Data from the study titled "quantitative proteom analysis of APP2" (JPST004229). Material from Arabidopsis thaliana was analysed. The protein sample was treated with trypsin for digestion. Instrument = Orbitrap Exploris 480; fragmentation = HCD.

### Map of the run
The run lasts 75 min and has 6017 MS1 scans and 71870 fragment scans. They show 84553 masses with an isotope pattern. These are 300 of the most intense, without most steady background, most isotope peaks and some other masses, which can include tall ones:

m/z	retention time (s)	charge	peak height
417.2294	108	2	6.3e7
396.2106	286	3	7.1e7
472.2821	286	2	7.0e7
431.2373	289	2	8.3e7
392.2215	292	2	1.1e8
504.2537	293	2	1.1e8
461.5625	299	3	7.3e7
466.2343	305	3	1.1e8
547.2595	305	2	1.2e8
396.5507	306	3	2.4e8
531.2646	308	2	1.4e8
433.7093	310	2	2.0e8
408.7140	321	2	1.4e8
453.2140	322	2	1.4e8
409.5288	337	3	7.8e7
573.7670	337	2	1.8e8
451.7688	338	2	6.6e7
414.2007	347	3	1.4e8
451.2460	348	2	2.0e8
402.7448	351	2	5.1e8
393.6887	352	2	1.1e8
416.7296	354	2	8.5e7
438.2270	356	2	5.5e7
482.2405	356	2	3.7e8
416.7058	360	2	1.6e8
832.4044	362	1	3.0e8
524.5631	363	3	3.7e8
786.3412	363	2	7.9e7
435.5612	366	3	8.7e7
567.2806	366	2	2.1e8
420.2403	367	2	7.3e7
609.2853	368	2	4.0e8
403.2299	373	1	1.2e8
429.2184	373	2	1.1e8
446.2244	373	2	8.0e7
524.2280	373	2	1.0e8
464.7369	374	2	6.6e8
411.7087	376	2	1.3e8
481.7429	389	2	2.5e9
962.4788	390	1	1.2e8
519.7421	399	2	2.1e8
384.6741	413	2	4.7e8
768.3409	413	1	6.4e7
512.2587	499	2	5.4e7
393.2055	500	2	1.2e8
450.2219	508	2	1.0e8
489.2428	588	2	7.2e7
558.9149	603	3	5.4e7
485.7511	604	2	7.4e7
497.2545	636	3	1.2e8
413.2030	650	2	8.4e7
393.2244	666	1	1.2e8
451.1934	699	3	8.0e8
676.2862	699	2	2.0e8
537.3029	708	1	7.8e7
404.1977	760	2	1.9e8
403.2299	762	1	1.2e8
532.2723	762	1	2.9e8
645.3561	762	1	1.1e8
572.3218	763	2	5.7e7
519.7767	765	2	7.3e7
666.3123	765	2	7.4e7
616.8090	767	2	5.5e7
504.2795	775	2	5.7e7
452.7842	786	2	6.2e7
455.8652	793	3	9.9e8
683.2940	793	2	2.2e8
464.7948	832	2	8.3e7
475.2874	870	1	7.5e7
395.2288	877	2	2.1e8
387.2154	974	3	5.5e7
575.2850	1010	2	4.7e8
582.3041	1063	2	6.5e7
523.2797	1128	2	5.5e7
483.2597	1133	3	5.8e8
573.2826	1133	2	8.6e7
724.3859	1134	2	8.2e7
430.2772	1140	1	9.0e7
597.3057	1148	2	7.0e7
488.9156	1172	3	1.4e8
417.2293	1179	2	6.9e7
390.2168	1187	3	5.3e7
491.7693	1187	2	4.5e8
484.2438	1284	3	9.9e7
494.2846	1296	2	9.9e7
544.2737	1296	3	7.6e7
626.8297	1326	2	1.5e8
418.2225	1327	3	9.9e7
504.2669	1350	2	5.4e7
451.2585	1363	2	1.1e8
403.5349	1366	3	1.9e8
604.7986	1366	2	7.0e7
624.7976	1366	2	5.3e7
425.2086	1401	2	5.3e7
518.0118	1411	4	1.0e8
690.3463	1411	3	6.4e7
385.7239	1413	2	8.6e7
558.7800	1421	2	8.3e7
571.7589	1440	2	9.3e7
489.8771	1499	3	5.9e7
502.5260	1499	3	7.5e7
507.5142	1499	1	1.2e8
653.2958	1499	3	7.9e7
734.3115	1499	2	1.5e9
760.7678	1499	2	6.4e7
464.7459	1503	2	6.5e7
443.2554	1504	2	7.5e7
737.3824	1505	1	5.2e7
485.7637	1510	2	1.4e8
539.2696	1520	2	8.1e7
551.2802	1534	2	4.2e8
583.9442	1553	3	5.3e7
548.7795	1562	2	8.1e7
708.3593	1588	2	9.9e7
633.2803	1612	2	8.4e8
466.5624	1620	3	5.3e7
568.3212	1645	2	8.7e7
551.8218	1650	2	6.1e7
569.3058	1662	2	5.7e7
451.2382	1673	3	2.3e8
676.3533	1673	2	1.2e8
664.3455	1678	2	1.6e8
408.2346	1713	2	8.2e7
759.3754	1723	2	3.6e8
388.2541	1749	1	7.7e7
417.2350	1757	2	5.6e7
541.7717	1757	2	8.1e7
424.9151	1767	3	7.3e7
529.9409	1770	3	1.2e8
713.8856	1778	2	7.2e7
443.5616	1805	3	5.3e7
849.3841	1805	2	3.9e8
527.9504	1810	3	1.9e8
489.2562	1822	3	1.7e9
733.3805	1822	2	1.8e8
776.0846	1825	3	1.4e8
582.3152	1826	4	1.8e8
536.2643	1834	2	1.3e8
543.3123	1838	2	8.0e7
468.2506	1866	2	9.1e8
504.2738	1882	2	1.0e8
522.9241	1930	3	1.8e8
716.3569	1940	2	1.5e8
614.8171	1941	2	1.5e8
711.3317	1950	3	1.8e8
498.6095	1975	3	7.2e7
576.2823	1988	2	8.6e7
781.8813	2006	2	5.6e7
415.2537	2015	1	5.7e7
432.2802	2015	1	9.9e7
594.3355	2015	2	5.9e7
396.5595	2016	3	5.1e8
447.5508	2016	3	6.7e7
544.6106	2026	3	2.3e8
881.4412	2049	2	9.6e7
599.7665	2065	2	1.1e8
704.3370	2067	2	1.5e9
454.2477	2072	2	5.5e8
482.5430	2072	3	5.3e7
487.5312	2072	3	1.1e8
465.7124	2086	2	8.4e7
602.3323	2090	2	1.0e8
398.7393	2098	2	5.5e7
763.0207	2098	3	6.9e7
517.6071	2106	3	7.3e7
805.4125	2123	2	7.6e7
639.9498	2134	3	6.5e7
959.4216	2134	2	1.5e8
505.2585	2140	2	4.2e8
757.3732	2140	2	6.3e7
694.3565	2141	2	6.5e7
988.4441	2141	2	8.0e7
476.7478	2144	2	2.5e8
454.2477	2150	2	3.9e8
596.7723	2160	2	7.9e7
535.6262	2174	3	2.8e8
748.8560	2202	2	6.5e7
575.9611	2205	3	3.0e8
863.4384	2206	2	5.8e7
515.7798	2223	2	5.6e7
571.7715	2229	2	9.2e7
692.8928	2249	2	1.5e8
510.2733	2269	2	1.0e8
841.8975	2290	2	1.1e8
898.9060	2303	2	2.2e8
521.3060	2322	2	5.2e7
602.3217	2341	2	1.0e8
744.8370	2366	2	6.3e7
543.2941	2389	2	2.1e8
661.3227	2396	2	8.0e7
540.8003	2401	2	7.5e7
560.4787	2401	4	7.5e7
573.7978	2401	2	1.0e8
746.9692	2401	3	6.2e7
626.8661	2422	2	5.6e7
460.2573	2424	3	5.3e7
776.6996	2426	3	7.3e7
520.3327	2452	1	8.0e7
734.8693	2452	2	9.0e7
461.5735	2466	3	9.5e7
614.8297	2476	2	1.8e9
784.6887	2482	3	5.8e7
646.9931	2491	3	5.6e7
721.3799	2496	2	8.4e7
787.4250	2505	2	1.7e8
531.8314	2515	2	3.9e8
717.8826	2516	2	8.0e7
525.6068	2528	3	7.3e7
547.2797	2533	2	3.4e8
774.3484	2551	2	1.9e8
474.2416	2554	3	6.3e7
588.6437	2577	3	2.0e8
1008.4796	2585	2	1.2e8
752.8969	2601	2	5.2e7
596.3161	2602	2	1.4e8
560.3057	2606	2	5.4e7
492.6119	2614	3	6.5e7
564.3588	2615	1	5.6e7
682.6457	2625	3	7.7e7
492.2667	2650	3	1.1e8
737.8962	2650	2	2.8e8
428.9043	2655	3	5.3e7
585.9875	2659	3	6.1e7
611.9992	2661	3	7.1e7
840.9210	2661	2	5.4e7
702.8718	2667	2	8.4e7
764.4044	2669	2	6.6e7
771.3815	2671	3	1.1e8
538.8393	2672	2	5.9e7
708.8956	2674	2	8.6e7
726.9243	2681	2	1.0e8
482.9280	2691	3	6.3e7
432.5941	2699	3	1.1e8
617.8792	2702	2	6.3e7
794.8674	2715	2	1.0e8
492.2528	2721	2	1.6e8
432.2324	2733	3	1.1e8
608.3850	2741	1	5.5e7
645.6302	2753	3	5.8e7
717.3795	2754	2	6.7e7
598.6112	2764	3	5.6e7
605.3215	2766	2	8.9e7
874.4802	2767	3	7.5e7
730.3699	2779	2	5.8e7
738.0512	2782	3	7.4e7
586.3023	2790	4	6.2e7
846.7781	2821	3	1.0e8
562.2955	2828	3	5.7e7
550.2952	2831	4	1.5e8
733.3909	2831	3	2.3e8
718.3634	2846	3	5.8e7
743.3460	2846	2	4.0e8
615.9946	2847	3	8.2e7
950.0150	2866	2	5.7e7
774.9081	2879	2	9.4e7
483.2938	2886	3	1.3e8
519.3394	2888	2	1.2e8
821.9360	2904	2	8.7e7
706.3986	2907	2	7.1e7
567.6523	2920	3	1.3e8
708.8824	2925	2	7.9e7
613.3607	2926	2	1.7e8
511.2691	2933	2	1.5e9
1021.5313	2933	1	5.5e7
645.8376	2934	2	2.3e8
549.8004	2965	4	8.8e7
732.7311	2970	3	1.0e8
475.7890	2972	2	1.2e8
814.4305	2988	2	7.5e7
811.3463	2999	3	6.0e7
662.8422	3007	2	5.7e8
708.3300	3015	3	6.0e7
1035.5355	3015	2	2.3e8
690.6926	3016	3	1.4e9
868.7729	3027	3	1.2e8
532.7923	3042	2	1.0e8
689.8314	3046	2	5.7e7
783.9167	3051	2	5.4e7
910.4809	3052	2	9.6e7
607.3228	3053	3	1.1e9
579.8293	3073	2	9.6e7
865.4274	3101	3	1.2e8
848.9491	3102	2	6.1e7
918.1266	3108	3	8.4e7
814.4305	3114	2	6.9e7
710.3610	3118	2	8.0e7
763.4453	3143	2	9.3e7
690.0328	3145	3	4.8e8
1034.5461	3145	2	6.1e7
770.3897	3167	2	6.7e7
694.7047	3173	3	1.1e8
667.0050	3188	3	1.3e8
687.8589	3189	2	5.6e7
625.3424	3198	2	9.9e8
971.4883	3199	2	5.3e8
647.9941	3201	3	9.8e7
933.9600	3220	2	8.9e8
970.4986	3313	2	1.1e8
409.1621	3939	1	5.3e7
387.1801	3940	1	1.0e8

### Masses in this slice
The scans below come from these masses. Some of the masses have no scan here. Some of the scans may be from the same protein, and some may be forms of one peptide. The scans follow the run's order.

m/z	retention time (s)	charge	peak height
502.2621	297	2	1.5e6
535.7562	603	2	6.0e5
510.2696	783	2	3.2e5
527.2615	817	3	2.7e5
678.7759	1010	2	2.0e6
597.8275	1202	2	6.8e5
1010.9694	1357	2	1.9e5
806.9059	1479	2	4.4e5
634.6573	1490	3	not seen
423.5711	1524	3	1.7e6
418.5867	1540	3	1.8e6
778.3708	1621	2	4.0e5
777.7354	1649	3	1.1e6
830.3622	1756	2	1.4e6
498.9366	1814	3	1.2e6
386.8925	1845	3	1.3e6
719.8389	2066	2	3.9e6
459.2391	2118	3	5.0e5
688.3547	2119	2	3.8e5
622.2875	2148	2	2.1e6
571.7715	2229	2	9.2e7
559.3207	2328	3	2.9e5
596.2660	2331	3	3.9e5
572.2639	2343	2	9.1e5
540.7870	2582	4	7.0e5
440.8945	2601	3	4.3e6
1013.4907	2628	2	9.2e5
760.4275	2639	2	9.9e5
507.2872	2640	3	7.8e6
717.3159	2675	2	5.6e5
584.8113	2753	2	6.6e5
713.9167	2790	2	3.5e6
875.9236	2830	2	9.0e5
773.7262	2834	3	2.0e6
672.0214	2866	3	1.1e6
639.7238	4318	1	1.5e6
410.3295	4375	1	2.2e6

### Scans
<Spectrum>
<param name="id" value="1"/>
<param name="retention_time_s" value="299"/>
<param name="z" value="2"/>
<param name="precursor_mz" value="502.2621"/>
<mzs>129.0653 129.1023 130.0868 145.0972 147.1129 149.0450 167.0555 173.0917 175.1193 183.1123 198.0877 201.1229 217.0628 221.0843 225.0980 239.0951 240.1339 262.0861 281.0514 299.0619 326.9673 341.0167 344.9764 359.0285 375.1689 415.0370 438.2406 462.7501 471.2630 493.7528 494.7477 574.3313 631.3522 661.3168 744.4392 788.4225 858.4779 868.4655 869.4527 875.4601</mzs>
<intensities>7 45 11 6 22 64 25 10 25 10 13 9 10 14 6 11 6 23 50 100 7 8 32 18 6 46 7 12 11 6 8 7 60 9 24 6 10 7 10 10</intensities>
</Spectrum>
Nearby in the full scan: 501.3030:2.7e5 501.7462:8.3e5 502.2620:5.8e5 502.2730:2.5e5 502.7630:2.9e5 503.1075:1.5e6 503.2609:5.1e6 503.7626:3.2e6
Fragment ions: 175.1193 = y1, 788.4225 = y6, 875.4601 = y7, 438.2406 = y7++, 129.0653 = b2, 198.0877 = b3-H2O, 493.7528 = p-NH3++
Candidates, best first:
  GASDEQIKR, probability 0.90
Likely co-fragmented peptide: M[Oxidation]NIGSRPSK [z=2] - 147.1129 = y1, 262.0861 = b2, 375.1689 = b3, 574.3313 = y5, 631.3522 = y6, 744.4392 = y7, 858.4779 = y8

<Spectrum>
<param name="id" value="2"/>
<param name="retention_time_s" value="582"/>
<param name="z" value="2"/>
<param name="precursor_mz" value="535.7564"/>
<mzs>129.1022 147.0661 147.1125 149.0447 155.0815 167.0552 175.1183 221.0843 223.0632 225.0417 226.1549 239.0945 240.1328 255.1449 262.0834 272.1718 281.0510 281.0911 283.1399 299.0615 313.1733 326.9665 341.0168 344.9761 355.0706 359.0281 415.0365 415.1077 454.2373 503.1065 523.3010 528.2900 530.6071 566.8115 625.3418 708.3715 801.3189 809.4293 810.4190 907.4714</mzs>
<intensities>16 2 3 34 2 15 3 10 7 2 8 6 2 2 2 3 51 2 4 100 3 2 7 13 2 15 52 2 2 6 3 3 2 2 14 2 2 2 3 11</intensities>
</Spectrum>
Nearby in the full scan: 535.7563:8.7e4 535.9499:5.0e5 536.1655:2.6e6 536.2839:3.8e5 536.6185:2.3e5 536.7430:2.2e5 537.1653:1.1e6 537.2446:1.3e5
Fragment ions: 175.1183 = y1, 272.1718 = y2, 523.3010 = y5, 708.3715 = y7, 809.4293 = y8, 262.0834 = b2, 255.1449 = y2-NH3
Candidates, best first:
  NM[Oxidation]TANPPGPR, probability 0.90

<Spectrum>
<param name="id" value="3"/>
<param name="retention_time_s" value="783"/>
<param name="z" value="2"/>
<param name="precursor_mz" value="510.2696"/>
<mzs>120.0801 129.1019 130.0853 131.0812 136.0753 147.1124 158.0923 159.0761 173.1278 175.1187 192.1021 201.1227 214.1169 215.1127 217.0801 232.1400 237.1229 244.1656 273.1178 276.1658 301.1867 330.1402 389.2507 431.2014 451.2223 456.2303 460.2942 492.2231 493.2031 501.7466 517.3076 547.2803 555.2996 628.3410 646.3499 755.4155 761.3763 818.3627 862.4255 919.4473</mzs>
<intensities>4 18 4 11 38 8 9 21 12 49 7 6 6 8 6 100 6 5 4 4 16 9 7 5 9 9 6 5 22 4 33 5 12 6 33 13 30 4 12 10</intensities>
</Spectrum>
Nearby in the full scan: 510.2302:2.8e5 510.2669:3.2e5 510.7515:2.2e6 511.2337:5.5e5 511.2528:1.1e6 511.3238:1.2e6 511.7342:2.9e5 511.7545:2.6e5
Fragment ions: 175.1187 = y1, 456.2303 = y4, 555.2996 = y5, 755.4155 = y7, 158.0923 = y1-NH3, 237.1229 = a2, 501.7466 = p-NH3++, 136.0753 = immonium Y
Candidates, best first:
  YTSLVGHSR, probability 0.95
Likely co-fragmented peptide: TGTDEGALTR [z=2] - 159.0761 = b2, 276.1658 = y2, 389.2507 = y3, 517.3076 = y5, 646.3499 = y6, 761.3763 = y7, 862.4255 = y8, 919.4473 = y9

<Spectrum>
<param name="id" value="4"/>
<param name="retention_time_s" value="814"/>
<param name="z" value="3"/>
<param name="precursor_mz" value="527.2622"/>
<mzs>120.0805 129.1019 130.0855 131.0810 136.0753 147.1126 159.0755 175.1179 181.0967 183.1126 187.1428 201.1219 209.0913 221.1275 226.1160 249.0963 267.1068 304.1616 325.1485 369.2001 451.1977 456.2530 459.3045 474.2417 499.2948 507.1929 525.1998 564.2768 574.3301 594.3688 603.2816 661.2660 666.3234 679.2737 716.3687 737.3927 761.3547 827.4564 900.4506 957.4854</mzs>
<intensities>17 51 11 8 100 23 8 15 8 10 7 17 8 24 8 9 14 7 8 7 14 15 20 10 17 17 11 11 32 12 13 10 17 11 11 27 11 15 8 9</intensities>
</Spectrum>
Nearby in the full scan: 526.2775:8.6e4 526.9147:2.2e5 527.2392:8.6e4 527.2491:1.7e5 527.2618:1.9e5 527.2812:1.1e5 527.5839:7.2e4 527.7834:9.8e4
Fragment ions: 175.1179 = y1, 474.2417 = y4, 603.2816 = y5, 716.3687 = y6, 666.3234 = y11++, 221.1275 = a2, 120.0805 = immonium F
Candidates, best first:
  TFKDDKELENGQR, probability 0.90

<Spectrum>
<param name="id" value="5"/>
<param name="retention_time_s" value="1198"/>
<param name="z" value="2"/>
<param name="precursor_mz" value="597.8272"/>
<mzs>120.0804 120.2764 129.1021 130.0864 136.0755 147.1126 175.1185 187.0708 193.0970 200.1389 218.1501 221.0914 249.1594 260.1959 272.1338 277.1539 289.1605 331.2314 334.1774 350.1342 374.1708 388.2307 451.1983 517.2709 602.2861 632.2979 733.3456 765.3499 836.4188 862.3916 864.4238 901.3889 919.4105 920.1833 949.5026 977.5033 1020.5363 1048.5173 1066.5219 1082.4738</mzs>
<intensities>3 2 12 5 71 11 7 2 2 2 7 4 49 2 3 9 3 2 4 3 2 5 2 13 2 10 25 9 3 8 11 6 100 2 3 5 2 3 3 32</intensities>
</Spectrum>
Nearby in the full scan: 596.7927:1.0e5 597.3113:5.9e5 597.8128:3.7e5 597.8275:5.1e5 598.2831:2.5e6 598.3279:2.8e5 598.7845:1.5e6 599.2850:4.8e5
Fragment ions: 147.1126 = y1, 218.1501 = y2, 331.2314 = y3, 602.2861 = b6, 765.3499 = b7, 864.4238 = b8, 977.5033 = b9, 129.1021 = y1-H2O, 130.0864 = y1-NH3, 200.1389 = y2-H2O, 1020.5363 = y10-H2O, 374.1708 = b7-H2O++, 836.4188 = a8, 949.5026 = a9, 136.0755 = immonium Y
Candidates, best first:
  RTDAGTYVIAK, probability 0.99
Likely co-fragmented peptide: IYGETDEVNR [z=2] - 175.1185 = y1, 277.1539 = b2, 289.1605 = y2, 334.1774 = b3, 388.2307 = y3, 517.2709 = y4, 632.2979 = y5, 733.3456 = y6, 862.3916 = y7, 919.4105 = y8, 1082.4738 = y9

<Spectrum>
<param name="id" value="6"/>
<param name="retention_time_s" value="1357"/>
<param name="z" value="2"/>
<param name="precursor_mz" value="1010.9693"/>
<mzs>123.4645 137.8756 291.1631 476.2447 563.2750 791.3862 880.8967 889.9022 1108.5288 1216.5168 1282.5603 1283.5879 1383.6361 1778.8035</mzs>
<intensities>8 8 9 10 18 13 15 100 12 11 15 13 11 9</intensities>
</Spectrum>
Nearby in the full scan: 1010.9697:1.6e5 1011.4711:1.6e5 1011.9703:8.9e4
Fragment ions: 291.1631 = y3, 476.2447 = y5, 563.2750 = y6, 791.3862 = y8, 1108.5288 = y11, 1282.5603 = y13, 1383.6361 = y14, 1778.8035 = y19, 889.9022 = y19++, 880.8967 = y19-H2O++
Candidates, best first:
  LEPGGPSTSSSTEEVSGQSGK, probability 0.90

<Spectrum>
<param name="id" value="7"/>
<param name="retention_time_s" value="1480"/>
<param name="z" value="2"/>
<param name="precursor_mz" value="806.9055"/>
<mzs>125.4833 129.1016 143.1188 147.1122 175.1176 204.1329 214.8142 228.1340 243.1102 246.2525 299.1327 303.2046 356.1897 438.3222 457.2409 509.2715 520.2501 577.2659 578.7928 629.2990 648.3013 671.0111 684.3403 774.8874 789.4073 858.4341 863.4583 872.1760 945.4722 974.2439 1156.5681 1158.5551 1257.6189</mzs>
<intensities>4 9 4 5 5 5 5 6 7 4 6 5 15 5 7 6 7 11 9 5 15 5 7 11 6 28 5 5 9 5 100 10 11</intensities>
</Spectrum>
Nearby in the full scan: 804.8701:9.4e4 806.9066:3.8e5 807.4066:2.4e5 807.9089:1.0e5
Fragment ions: 175.1176 = y1, 520.2501 = y6, 577.2659 = y7, 648.3013 = y8, 858.4341 = y10, 945.4722 = y11, 1156.5681 = y13, 578.7928 = y13++, 1257.6189 = y14, 228.1340 = b2, 356.1897 = b3, 457.2409 = b4, 684.3403 = y15-H2O++, 243.1102 = NQ internal, 299.1327 = PNS internal, 509.2715 = PNSPL internal
Candidates, best first:
  LNQTPNSPLAGGSSGGR, probability 0.99

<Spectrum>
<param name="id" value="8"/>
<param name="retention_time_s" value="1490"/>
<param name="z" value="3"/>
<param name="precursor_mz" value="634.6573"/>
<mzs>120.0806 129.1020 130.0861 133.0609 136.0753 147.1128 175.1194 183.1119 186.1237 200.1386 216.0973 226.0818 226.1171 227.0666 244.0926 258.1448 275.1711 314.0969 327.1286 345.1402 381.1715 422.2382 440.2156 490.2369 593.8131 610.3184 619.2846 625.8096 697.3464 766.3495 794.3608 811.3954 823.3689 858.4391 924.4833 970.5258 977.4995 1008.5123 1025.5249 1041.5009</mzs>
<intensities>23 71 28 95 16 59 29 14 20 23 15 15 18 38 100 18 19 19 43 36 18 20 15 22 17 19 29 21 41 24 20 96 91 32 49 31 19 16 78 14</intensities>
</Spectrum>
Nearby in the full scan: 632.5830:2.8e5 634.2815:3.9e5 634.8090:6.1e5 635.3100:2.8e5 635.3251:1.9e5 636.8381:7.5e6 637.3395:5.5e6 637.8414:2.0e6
Fragment ions: 147.1128 = y1, 275.1711 = y2, 200.1386 = b2, 129.1020 = y1-H2O, 130.0861 = y1-NH3, 258.1448 = y2-NH3, 183.1119 = b2-NH3
Candidates, best first:
  KAHM[Oxidation]M[Oxidation]EIQINGGTIAQK, probability 0.60
Likely co-fragmented peptide: DQTLNSSTFQK [z=2] - 244.0926 = b2, 345.1402 = b3, 422.2382 = y3, 610.3184 = y5, 697.3464 = y6, 811.3954 = y7, 924.4833 = y8, 1025.5249 = y9

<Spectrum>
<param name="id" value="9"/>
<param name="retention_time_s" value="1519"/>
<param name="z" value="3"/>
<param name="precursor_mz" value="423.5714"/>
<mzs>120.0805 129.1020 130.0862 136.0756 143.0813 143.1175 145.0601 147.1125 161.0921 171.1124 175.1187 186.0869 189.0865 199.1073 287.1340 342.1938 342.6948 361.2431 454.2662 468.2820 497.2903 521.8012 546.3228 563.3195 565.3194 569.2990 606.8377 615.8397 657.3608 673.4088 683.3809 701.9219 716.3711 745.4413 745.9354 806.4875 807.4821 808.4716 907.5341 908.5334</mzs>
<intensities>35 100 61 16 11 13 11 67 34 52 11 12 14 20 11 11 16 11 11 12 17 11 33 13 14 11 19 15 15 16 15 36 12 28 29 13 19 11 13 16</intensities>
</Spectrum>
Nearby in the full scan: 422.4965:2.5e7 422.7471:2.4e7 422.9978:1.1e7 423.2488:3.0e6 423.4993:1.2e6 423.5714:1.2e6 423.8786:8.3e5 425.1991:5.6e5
Fragment ions: 147.1125 = y1, 569.2990 = y5, 716.3711 = y6, 454.2662 = b4, 129.1020 = y1-H2O, 130.0862 = y1-NH3, 683.3809 = b6-NH3, 342.1938 = b6-NH3++, 120.0805 = immonium F
Candidates, best first:
  VKEPVFGLHDK, probability 0.90

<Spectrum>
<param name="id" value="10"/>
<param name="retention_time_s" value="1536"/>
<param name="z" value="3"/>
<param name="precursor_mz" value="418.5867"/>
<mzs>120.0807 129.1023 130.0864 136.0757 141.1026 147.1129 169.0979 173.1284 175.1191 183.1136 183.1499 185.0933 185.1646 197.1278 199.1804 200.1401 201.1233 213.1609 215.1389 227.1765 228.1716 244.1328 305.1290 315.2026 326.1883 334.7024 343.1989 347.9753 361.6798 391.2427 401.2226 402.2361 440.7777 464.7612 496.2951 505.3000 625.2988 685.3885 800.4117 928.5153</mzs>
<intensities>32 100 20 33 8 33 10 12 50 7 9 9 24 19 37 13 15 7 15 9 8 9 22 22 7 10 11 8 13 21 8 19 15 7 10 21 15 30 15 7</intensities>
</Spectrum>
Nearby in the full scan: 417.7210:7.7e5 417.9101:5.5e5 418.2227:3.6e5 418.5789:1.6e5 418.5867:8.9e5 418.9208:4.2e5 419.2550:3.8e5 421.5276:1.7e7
Fragment ions: 147.1129 = y1, 315.2026 = y3, 402.2361 = y4, 685.3885 = y7, 343.1989 = y7++, 800.4117 = y8, 928.5153 = y9, 464.7612 = y9++, 227.1765 = b2, 129.1023 = y1-H2O, 130.0864 = y1-NH3, 200.1401 = y2-H2O, 201.1233 = y2-NH3, 199.1804 = a2
Candidates, best first:
  LIVKDPSVSPAK, probability 0.99

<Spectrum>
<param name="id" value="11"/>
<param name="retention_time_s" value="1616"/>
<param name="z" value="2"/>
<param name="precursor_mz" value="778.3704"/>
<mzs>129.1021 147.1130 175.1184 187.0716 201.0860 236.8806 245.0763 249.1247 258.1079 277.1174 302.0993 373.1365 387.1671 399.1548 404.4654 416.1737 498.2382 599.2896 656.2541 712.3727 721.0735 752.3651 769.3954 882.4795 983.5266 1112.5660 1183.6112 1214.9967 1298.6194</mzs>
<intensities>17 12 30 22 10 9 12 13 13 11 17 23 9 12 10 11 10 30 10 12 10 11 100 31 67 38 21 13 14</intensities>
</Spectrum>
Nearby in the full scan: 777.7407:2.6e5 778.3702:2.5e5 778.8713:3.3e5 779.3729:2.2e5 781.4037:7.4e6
Fragment ions: 175.1184 = y1, 498.2382 = y4, 599.2896 = y5, 712.3727 = y6, 769.3954 = y7, 882.4795 = y8, 983.5266 = y9, 1112.5660 = y10, 1183.6112 = y11, 1298.6194 = y12, 258.1079 = b3, 373.1365 = b4, 752.3651 = y7-NH3, 656.2541 = b7-H2O, 187.0716 = GE internal, 201.0860 = AE internal, 245.0763 = ED internal, 302.0993 = GED internal
Candidates, best first:
  AGEDAETLGLTGHER, probability 0.99

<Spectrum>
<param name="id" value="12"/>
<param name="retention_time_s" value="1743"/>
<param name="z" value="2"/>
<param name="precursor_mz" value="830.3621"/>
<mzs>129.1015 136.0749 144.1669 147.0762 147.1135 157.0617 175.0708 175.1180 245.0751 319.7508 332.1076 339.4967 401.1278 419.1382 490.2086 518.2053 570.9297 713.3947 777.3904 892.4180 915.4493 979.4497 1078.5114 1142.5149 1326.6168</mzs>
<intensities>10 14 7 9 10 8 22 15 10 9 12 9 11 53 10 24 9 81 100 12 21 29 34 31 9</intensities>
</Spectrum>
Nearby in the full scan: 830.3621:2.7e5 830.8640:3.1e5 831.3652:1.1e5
Fragment ions: 175.1180 = y1, 777.3904 = y7, 892.4180 = y8, 979.4497 = y9, 1142.5149 = y10, 175.0708 = b2, 419.1382 = b4, 518.2053 = b5, 713.3947 = y7-CH4SO, 915.4493 = y9-CH4SO, 1078.5114 = y10-CH4SO, 157.0617 = b2-H2O, 401.1278 = b4-H2O, 147.0762 = a2, 245.0751 = ED internal, 332.1076 = SED internal, 136.0749 = immonium Y
Candidates, best first:
  SSEDVYSDPGSTM[Oxidation]LR, probability 0.99

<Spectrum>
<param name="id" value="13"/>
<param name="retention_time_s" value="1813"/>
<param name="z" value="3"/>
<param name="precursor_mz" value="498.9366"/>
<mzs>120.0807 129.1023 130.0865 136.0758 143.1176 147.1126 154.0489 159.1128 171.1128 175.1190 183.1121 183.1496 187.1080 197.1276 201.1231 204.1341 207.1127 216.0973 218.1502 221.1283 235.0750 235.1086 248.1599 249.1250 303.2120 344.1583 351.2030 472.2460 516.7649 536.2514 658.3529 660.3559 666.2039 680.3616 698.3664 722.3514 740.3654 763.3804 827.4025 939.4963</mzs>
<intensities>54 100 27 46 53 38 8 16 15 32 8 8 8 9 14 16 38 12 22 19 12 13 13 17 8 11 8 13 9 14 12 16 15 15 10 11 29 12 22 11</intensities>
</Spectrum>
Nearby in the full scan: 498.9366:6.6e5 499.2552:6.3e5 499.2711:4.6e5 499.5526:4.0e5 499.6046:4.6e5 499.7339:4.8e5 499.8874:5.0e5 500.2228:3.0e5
Fragment ions: 147.1126 = y1, 218.1502 = y2, 740.3654 = y6, 939.4963 = y8, 698.3664 = y12++, 187.1080 = b2, 129.1023 = y1-H2O, 130.0865 = y1-NH3, 201.1231 = y2-NH3, 722.3514 = y6-H2O, 159.1128 = a2, 344.1583 = SQQ internal, 120.0807 = immonium F, 136.0758 = immonium Y
Candidates, best first:
  VSQQIAKPFYDAK, probability 0.99

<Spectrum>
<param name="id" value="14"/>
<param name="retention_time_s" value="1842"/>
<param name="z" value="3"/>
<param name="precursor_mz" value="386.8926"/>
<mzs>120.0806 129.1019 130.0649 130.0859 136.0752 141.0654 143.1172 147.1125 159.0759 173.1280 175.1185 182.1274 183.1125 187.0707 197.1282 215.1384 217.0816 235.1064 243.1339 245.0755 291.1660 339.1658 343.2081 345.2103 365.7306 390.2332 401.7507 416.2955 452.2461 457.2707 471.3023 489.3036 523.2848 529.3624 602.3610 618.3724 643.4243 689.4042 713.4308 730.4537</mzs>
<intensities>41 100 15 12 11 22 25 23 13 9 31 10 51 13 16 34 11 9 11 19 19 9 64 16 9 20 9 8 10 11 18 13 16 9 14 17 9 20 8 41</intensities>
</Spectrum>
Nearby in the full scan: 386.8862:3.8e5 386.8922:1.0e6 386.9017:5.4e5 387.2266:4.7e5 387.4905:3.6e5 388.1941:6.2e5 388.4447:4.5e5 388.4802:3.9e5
Fragment ions: 175.1185 = y1, 343.2081 = y3, 471.3023 = y4, 618.3724 = y5, 689.4042 = y6, 345.2103 = y6++, 401.7507 = y7++, 457.2707 = y8-H2O++, 339.1658 = b3-H2O, 452.2461 = b4-H2O, 523.2848 = b5-H2O, 120.0806 = immonium F
Candidates, best first:
  QVEIAFKPAR, probability 0.99

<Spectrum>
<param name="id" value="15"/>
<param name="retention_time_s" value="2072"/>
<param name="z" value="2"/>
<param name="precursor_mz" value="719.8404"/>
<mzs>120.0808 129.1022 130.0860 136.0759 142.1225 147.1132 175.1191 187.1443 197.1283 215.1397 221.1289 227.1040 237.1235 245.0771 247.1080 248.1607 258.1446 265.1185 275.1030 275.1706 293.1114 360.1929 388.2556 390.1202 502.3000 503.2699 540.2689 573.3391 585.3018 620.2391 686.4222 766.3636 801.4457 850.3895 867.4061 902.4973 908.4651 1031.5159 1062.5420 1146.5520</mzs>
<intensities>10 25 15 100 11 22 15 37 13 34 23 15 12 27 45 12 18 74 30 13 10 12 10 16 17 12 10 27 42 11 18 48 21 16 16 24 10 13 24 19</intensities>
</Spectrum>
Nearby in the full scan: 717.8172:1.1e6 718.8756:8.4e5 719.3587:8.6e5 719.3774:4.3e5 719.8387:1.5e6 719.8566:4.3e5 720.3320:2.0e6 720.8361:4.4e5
Fragment ions: 147.1132 = y1, 275.1706 = y2, 388.2556 = y3, 502.3000 = y4, 573.3391 = y5, 686.4222 = y6, 801.4457 = y7, 902.4973 = y8, 1146.5520 = y10, 293.1114 = b2, 129.1022 = y1-H2O, 130.0860 = y1-NH3, 258.1446 = y2-NH3, 275.1030 = b2-H2O, 265.1185 = a2, 245.0771 = DE internal, 136.0759 = immonium Y
Candidates, best first:
  EYDETDLANIQK, probability 0.99

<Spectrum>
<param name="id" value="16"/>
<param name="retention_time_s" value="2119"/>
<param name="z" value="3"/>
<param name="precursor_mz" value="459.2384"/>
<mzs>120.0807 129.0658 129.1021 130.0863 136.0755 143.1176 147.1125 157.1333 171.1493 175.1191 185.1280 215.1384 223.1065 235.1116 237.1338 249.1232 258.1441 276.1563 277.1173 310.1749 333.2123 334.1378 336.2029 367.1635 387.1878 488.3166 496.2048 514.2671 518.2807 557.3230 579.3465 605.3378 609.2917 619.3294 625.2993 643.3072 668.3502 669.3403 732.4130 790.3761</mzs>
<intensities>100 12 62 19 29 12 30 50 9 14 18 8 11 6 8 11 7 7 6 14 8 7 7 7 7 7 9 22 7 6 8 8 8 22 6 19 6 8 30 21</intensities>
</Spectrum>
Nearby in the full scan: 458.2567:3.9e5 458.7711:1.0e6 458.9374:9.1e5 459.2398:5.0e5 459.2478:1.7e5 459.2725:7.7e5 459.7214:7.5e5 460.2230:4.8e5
Fragment ions: 147.1125 = y1, 367.1635 = y3, 496.2048 = y4, 609.2917 = y5, 237.1338 = b2, 336.2029 = b3, 668.3502 = b6, 129.1021 = y1-H2O, 130.0863 = y1-NH3, 120.0807 = immonium F
Candidates, best first:
  HVVFGQVIEGM[Dioxidation]K, probability 0.85

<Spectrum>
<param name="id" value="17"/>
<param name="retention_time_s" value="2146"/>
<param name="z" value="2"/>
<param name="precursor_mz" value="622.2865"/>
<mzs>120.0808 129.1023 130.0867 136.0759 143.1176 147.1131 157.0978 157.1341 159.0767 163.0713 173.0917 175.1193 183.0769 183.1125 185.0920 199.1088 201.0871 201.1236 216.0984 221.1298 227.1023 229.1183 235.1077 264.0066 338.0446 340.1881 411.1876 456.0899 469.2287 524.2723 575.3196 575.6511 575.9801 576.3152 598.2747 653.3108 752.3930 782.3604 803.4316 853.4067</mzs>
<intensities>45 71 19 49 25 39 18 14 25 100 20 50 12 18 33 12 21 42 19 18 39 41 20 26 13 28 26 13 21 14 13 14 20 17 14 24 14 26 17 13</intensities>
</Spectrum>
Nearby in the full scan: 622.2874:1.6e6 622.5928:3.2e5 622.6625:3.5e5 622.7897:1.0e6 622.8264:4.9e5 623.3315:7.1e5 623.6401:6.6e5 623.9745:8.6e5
Fragment ions: 163.0713 = y2, 229.1183 = b2, 752.3930 = b7, 216.0984 = y3-H2O, 201.1236 = a2, 340.1881 = PEL internal, 411.1876 = PSPE internal, 469.2287 = PELE internal, 524.2723 = PSPEL internal, 598.2747 = PELEE internal, 653.3108 = PSPELE internal
Candidates, best first:
  LDPSPELEEASG, probability 0.65

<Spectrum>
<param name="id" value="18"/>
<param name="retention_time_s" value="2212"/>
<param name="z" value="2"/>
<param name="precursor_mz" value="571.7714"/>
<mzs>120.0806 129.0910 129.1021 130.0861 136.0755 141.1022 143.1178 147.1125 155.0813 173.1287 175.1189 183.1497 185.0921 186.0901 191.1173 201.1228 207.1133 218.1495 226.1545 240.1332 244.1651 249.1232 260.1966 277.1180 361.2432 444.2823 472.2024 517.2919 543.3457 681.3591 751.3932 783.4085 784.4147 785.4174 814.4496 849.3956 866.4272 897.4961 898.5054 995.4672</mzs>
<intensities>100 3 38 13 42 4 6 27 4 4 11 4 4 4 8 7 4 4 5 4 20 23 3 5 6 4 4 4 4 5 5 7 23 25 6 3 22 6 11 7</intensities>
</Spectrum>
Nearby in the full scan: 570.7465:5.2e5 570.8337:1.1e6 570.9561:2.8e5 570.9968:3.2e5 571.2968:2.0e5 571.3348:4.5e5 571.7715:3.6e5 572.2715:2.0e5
Fragment ions: 147.1125 = y1, 260.1966 = y2, 361.2432 = y3, 751.3932 = y6, 866.4272 = y7, 995.4672 = y8, 277.1180 = b2, 129.1021 = y1-H2O, 130.0861 = y1-NH3, 849.3956 = y7-NH3, 249.1232 = a2, 120.0806 = immonium F
Candidates, best first:
  FEDENFTLK, probability 0.99

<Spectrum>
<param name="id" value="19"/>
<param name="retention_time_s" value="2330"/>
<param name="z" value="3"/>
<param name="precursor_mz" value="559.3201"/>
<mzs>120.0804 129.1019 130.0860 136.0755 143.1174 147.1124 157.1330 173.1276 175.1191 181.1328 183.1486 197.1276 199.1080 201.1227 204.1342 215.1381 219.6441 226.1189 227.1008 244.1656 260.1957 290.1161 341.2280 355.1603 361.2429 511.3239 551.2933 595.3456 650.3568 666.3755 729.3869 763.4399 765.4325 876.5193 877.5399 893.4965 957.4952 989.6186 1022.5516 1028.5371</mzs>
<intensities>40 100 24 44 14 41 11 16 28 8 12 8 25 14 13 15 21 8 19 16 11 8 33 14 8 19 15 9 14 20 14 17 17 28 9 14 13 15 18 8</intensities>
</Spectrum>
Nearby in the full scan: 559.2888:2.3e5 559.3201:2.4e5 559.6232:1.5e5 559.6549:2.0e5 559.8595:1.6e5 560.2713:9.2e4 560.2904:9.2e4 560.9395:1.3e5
Fragment ions: 147.1124 = y1, 729.3869 = y6, 957.4952 = y8, 1028.5371 = y9, 341.2280 = b3, 219.6441 = b4++, 765.4325 = b14++, 129.1019 = y1-H2O, 130.0860 = y1-NH3
Candidates, best first:
  RALPPLADLARPEEK, probability 0.90

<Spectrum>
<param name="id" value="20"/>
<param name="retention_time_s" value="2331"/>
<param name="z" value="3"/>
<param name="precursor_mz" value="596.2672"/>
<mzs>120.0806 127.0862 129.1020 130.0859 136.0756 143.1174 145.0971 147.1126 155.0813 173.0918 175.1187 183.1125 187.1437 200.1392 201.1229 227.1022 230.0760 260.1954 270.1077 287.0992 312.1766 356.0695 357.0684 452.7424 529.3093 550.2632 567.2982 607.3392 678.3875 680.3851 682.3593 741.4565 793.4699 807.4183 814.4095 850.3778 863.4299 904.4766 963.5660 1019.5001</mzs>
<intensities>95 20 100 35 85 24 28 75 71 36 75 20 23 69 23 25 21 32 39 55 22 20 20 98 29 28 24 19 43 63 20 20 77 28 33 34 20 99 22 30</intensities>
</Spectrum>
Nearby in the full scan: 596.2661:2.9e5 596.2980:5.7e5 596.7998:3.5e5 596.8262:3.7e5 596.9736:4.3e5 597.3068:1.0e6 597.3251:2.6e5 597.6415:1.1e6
Fragment ions: 175.1187 = y1, 312.1766 = y2, 682.3593 = y5, 120.0806 = immonium F, 136.0756 = immonium Y
Candidates, best first:
  NEM[Oxidation]QFFYEEQLHR, probability 0.90

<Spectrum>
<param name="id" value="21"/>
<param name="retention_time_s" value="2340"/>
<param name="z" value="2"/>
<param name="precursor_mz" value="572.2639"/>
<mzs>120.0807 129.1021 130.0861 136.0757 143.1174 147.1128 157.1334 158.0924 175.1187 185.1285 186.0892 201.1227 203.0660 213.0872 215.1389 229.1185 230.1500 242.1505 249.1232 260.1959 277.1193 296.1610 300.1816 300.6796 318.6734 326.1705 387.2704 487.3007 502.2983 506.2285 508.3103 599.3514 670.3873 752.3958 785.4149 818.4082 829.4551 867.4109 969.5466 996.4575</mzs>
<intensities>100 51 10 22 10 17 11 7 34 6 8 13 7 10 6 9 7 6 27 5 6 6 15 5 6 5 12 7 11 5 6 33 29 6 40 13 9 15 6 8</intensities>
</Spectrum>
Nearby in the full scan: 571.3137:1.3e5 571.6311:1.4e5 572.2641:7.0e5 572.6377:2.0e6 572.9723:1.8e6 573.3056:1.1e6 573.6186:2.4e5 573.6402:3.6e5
Against scan 18, the neutral mass is about 0.99 Da heavier. Recurring here: scan 18's b2, y1 and y2. Moved by the same mass: that scan's y6 to 752.3958, y7 to 867.4109, y8 to 996.4575.
Fragment ions: 147.1128 = y1, 260.1959 = y2, 508.3103 = y4, 752.3958 = y6, 867.4109 = y7, 996.4575 = y8, 277.1193 = b2, 129.1021 = y1-H2O, 130.0861 = y1-NH3, 249.1232 = a2, 120.0807 = immonium F
Candidates, best first:
  FEDEN[Deamidated]FTLK, probability 0.95

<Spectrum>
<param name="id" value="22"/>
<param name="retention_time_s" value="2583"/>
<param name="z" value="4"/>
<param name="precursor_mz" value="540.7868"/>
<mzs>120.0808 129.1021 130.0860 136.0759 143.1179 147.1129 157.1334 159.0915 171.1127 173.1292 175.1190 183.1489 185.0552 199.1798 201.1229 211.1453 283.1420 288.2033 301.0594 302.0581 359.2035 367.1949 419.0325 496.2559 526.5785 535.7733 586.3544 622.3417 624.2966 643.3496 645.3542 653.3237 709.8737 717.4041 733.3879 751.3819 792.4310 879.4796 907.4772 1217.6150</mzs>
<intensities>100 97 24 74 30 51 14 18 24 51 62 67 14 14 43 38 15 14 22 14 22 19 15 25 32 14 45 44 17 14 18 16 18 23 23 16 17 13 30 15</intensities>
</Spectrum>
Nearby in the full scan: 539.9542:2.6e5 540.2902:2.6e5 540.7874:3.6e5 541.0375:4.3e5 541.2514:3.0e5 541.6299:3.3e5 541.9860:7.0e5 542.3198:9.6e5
Fragment ions: 175.1190 = y1, 622.3417 = y5, 751.3819 = y6, 907.4772 = y8, 535.7733 = y9++, 1217.6150 = y10, 586.3544 = b6, 733.3879 = b7, 367.1949 = b7++, 120.0808 = immonium F, 136.0759 = immonium Y
Candidates, best first:
  KGSITVM[Oxidation]PIFYGVEPNHVR, probability 0.90

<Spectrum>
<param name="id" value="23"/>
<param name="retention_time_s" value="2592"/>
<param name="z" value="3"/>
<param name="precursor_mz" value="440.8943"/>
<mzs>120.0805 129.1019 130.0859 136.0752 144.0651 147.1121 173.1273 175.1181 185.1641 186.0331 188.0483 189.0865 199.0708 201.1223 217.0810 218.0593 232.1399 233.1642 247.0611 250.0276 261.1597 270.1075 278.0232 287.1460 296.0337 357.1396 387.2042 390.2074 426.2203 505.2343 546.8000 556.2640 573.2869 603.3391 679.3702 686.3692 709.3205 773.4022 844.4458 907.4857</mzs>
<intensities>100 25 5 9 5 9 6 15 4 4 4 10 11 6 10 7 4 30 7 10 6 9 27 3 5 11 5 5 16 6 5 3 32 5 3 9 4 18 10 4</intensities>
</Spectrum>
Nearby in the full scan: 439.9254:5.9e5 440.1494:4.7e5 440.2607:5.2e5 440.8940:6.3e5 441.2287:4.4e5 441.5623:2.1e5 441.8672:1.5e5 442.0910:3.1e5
Fragment ions: 175.1181 = y1, 232.1399 = y2, 426.2203 = y4, 573.2869 = y5, 287.1460 = y5++, 686.3692 = y6, 773.4022 = y7, 387.2042 = y7++, 844.4458 = y8, 261.1597 = b2, 556.2640 = y5-NH3, 233.1642 = a2, 173.1273 = SI-CO internal, 189.0865 = DT-CO internal, 199.0708 = DT-H2O internal, 201.1223 = SI internal, 217.0810 = DT internal, 120.0805 = immonium F
Candidates, best first:
  FIDTASIFGHGR, probability 0.99

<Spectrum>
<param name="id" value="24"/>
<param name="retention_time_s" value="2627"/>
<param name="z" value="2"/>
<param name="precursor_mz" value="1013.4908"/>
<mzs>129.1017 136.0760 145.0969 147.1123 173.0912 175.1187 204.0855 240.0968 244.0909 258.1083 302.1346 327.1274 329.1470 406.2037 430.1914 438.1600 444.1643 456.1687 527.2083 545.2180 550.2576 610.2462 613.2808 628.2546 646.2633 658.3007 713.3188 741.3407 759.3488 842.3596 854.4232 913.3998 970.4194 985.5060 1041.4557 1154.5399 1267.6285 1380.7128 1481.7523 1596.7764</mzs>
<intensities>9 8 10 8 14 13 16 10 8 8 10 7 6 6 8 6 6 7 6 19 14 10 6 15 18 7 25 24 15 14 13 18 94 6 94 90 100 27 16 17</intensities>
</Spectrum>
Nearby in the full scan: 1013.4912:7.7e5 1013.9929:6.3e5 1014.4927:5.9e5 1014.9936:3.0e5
Fragment ions: 175.1187 = y1, 406.2037 = y4, 550.2576 = y6, 713.3188 = y7, 842.3596 = y8, 913.3998 = y9, 970.4194 = y10, 1041.4557 = y11, 1154.5399 = y12, 1267.6285 = y13, 1380.7128 = y14, 1481.7523 = y15, 1596.7764 = y16, 173.0912 = b2, 302.1346 = b3, 430.1914 = b4, 545.2180 = b5, 646.2633 = b6, 759.3488 = b7, 985.5060 = b9, 527.2083 = b5-H2O, 628.2546 = b6-H2O, 741.3407 = b7-H2O, 854.4232 = b8-H2O, 145.0969 = a2, 240.0968 = EQ-H2O internal, 244.0909 = QD internal, 258.1083 = EQ internal, 329.1470 = AEQ internal, 136.0760 = immonium Y
Candidates, best first:
  TAEQDTIILAGAEYGSGSSR, probability 0.99

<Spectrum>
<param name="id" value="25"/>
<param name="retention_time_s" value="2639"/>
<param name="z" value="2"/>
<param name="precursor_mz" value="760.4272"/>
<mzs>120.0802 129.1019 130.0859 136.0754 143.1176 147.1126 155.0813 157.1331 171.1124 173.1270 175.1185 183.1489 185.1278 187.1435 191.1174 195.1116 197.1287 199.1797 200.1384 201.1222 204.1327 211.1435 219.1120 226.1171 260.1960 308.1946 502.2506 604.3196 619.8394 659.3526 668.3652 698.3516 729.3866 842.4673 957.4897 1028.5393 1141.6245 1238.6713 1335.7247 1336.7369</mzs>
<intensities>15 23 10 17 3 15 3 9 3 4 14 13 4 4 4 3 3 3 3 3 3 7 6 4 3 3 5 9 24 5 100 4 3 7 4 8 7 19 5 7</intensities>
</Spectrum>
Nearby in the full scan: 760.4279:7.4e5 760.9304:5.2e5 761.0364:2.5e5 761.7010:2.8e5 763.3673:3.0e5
Compared with scan 19, this peptide measures about 156.10 Da lighter. The peaks in common include that scan's y1, y6, y8 and y9. Shifted by that mass: that scan's b3 to 185.1278 (b2 here).
Fragment ions: 147.1126 = y1, 502.2506 = y4, 729.3866 = y6, 842.4673 = y7, 957.4897 = y8, 1028.5393 = y9, 1141.6245 = y10, 1238.6713 = y11, 619.8394 = y11++, 1335.7247 = y12, 668.3652 = y12++, 185.1278 = b2, 129.1019 = y1-H2O, 130.0859 = y1-NH3, 157.1331 = a2, 183.1489 = LP-CO internal, 195.1116 = PP internal, 211.1435 = LP internal, 308.1946 = LPP internal, 1336.7369 = y12 13C
Candidates, best first:
  ALPPLADLARPEEK, probability 0.99

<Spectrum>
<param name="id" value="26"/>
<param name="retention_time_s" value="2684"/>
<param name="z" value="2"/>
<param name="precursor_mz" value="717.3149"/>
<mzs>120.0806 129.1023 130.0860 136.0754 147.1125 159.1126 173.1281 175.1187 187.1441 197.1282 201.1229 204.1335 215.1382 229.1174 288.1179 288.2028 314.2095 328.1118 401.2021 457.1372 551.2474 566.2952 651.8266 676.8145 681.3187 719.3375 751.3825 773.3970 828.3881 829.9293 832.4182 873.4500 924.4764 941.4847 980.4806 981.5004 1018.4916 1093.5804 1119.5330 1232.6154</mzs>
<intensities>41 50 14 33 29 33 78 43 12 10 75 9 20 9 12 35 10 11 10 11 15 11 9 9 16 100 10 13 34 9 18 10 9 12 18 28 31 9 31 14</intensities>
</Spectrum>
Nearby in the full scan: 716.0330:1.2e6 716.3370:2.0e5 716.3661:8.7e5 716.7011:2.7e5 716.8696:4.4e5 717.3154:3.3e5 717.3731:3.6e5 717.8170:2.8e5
Fragment ions: 175.1187 = y1, 288.2028 = y2, 566.2952 = y4, 681.3187 = y5, 828.3881 = y6, 328.1118 = b3-H2O, 120.0806 = immonium F, 136.0754 = immonium Y
Candidates, best first:
  ESEM[Oxidation]IFDYDLR, probability 0.99

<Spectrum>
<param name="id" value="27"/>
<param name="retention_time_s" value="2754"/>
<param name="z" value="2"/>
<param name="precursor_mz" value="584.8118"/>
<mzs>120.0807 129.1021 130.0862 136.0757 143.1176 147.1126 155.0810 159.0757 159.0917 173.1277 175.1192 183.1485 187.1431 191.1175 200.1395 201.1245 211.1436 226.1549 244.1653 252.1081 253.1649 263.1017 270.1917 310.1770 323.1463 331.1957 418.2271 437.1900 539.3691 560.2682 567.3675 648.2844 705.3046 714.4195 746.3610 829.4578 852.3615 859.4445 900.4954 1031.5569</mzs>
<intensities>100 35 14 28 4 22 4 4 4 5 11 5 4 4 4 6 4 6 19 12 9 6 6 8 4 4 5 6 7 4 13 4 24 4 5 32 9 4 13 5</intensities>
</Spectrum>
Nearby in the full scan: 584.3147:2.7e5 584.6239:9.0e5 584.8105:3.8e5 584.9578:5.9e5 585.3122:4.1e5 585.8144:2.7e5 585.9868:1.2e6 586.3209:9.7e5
Fragment ions: 147.1126 = y1, 310.1770 = y2, 1031.5569 = y8, 252.1081 = b2, 746.3610 = b6, 859.4445 = b7, 129.1021 = y1-H2O, 130.0862 = y1-NH3, 173.1277 = IS-CO internal, 201.1245 = IS internal, 120.0807 = immonium F, 136.0757 = immonium Y
Candidates, best first:
  HNFISFLYK, probability 0.99
Likely co-fragmented peptide: IRPSLFDAFGDDSSPK [z=3] - 244.1653 = y2, 270.1917 = b2, 331.1957 = y3, 418.2271 = y4, 648.2844 = y6, 705.3046 = y7, 829.4578 = b7, 900.4954 = b8

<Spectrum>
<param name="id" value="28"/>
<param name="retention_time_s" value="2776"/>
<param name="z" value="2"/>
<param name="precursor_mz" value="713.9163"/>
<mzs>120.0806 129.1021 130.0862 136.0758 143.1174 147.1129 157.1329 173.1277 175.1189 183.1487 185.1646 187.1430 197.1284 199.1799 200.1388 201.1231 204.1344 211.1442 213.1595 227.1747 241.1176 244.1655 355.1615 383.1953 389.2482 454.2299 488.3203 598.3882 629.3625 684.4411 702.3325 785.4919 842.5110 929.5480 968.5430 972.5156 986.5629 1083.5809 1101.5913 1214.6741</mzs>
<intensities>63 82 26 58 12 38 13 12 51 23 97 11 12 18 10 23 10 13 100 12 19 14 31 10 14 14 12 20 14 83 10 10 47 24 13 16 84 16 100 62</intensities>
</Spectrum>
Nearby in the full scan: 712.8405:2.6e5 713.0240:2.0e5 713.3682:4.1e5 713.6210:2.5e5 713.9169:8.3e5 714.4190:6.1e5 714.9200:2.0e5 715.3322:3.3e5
Fragment ions: 175.1189 = y1, 389.2482 = y3, 488.3203 = y4, 684.4411 = y6, 785.4919 = y7, 842.5110 = y8, 929.5480 = y9, 986.5629 = y10, 1101.5913 = y11, 1214.6741 = y12, 213.1595 = b2, 1083.5809 = y11-H2O, 185.1646 = a2, 173.1277 = VT-CO internal, 197.1284 = PV internal, 199.1799 = LL-CO internal, 201.1231 = VT internal, 227.1747 = LL internal
Candidates, best first:
  VLLDGSGTPVVTLR, probability 0.99

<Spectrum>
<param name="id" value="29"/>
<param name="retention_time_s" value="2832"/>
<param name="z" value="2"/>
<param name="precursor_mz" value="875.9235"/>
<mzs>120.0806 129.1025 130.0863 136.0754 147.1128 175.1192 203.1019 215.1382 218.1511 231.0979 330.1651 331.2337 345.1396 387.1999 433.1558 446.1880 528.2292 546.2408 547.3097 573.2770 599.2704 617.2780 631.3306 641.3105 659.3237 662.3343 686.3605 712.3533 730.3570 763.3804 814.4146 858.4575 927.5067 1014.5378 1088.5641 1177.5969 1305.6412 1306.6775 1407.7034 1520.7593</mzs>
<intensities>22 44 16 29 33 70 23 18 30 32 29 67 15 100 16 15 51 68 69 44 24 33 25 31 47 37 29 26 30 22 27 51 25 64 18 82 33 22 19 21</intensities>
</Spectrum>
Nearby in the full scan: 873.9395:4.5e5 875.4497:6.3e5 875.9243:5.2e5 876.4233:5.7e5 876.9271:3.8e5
Fragment ions: 175.1192 = y1, 387.1999 = y3, 573.2770 = y4, 686.3605 = y5, 814.4146 = y6, 927.5067 = y7, 1014.5378 = y8, 1177.5969 = y9, 1305.6412 = y10, 1520.7593 = y12, 231.0979 = b2, 345.1396 = b3, 446.1880 = b4, 203.1019 = a2, 136.0754 = immonium Y
Candidates, best first:
  TENTQYSLQLWPDR, probability 0.99

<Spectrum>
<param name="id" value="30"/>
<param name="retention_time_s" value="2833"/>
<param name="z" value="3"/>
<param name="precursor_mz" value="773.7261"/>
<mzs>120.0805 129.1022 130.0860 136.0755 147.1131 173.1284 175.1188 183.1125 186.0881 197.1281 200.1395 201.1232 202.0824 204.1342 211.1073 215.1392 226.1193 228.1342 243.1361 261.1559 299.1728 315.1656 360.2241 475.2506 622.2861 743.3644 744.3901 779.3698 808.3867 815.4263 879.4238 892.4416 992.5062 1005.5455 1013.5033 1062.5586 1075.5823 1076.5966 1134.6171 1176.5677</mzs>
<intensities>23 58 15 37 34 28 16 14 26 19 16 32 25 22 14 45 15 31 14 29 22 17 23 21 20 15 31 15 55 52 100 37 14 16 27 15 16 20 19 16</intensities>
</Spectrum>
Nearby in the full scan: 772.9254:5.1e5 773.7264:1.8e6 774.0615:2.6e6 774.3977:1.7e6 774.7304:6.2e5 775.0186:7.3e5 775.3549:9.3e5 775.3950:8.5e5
Fragment ions: 147.1131 = y1, 204.1342 = y2, 261.1559 = y3, 360.2241 = y4, 475.2506 = y5, 622.2861 = y6, 808.3867 = y8, 879.4238 = y9, 992.5062 = y10, 228.1342 = b2, 1013.5033 = b9, 129.1022 = y1-H2O, 130.0860 = y1-NH3, 744.3901 = y8-CH4SO, 815.4263 = y9-CH4SO, 211.1073 = b2-NH3, 200.1395 = a2, 315.1656 = a3, 173.1284 = SI-CO internal, 183.1125 = SI-H2O internal, 201.1232 = SI internal, 202.0824 = SN internal, 299.1728 = NIA internal, 120.0805 = immonium F
Candidates, best first:
  LNDNKPPFSISNIASVM[Oxidation]DVGGK, probability 0.99

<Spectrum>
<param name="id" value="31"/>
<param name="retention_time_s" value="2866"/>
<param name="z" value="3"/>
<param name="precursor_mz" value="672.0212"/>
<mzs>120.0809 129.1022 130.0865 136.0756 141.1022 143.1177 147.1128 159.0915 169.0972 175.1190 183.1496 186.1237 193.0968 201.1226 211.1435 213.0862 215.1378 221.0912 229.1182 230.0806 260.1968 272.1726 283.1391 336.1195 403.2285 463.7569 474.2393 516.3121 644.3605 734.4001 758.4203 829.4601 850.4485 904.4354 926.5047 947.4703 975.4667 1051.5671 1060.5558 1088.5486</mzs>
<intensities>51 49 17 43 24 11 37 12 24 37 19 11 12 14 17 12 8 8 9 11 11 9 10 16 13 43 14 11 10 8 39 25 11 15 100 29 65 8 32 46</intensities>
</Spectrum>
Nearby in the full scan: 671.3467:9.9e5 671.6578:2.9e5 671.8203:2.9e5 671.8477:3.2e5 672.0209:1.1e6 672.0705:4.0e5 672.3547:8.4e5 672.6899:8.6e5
Fragment ions: 175.1190 = y1, 403.2285 = y3, 516.3121 = y4, 644.3605 = y5, 758.4203 = y6, 829.4601 = y7, 926.5047 = y8, 463.7569 = y8++, 904.4354 = b7, 975.4667 = b8, 1088.5486 = b9, 272.1726 = a2, 947.4703 = a8, 1060.5558 = a9, 141.1022 = PA-CO internal, 169.0972 = PA internal, 183.1496 = LP-CO internal, 201.1226 = VE-CO internal, 211.1435 = LP internal, 229.1182 = VE internal, 283.1391 = PAN internal, 120.0809 = immonium F, 159.0915 = immonium W
Candidates, best first:
  LWDRFEGALPANQLVER, probability 0.99

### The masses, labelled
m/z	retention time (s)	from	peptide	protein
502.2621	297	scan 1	GASDEQIKR	ERDJ3B
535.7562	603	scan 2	NM[Oxidation]TANPPGPR	ACO2
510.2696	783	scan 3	YTSLVGHSR	CLH1
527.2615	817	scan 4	TFKDDKELENGQR	TIR
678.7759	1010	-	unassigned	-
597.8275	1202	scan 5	RTDAGTYVIAK	GEP
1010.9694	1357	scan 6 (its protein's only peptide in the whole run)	LEPGGPSTSSSTEEVSGQSGK	CAD1 (rests on one peptide)
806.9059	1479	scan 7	LNQTPNSPLAGGSSGGR	At5g22620
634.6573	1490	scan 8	KAHM[Oxidation]M[Oxidation]EIQINGGTIAQK (uncertain)	ARP1, if the peptide is right
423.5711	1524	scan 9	VKEPVFGLHDK	At5g01750
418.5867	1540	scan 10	LIVKDPSVSPAK	CLH1
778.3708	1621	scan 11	AGEDAETLGLTGHER	ACO2
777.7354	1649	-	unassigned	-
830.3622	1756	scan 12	SSEDVYSDPGSTM[Oxidation]LR	GEP
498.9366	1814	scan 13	VSQQIAKPFYDAK	HMGS
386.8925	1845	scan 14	QVEIAFKPAR	ACO2
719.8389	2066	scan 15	EYDETDLANIQK	F9L1.21 protein (Q9XI42)
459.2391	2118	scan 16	HVVFGQVIEGM[Dioxidation]K	CYP20-3
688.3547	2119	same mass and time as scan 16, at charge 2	HVVFGQVIEGM[Dioxidation]K	CYP20-3
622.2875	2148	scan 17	LDPSPELEEASG (uncertain)	CLH1, if the peptide is right
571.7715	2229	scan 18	FEDENFTLK	CYP20-3
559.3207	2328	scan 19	RALPPLADLARPEEK	GEP
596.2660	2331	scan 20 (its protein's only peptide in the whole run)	NEM[Oxidation]QFFYEEQLHR	B''ALPHA (or a close relative) (rests on one peptide)
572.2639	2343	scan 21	FEDEN[Deamidated]FTLK	CYP20-3
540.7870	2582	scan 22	KGSITVM[Oxidation]PIFYGVEPNHVR	TIR
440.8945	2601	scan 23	FIDTASIFGHGR	ARP1
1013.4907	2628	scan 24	TAEQDTIILAGAEYGSGSSR	ACO2
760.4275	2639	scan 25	ALPPLADLARPEEK	GEP
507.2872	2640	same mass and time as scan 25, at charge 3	ALPPLADLARPEEK	GEP
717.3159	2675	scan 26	ESEM[Oxidation]IFDYDLR	At5g22620
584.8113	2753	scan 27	HNFISFLYK	TIR
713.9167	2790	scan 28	VLLDGSGTPVVTLR	At5g01750
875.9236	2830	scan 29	TENTQYSLQLWPDR	GEP
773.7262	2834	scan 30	LNDNKPPFSISNIASVM[Oxidation]DVGGK	HMGS
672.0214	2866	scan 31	LWDRFEGALPANQLVER	At1g43560
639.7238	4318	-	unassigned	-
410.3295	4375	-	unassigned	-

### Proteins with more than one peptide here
- Scans 2, 11, 14 and 24: 4 peptides of Aconitate hydratase 2, mitochondrial (ACO2, Q94A28). These scans cover residues 174-183, 752-761, 863-882 and 922-936 of its 995 residues.
- Scans 3 and 10: 2 peptides of Chlorophyllase-1 (CLH1, O22527). These scans cover residues 131-139 and 298-309 of its 324 residues. Scan 17 may belong here too.
- Scans 4, 22 and 27: 3 peptides of Toll/interleukin-1 receptor-like protein (TIR, Q9SSN3). These scans cover residues 22-30, 39-51 and 93-111 of its 176 residues.
- Scans 5, 12, 19, 25 and 29: 5 peptides of Probable glutamyl endopeptidase, chloroplastic (GEP, Q8VZF3). These scans cover residues 144-158, 515-540 and 619-632 of its 960 residues.
- Scans 7 and 26: 2 peptides of Probable 2-carboxy-D-arabinitol-1-phosphatase (At5g22620, Q9FNJ9). These scans cover residues 118-128 and 246-262 of its 482 residues.
- Scans 9 and 28: 2 peptides of Protein LURP-one-related 15 (At5g01750, Q9LZX1). These scans cover residues 67-77 and 79-92 of its 217 residues.
- Scans 13 and 30: 2 peptides of Hydroxymethylglutaryl-CoA synthase (HMGS, P54873). These scans cover residues 301-313 and 370-391 of its 461 residues.
- Scans 16, 18 and 21: 2 peptides of Peptidyl-prolyl cis-trans isomerase CYP20-3, chloroplastic (CYP20-3, P34791). These scans cover residues 174-182 and 217-228 of its 260 residues.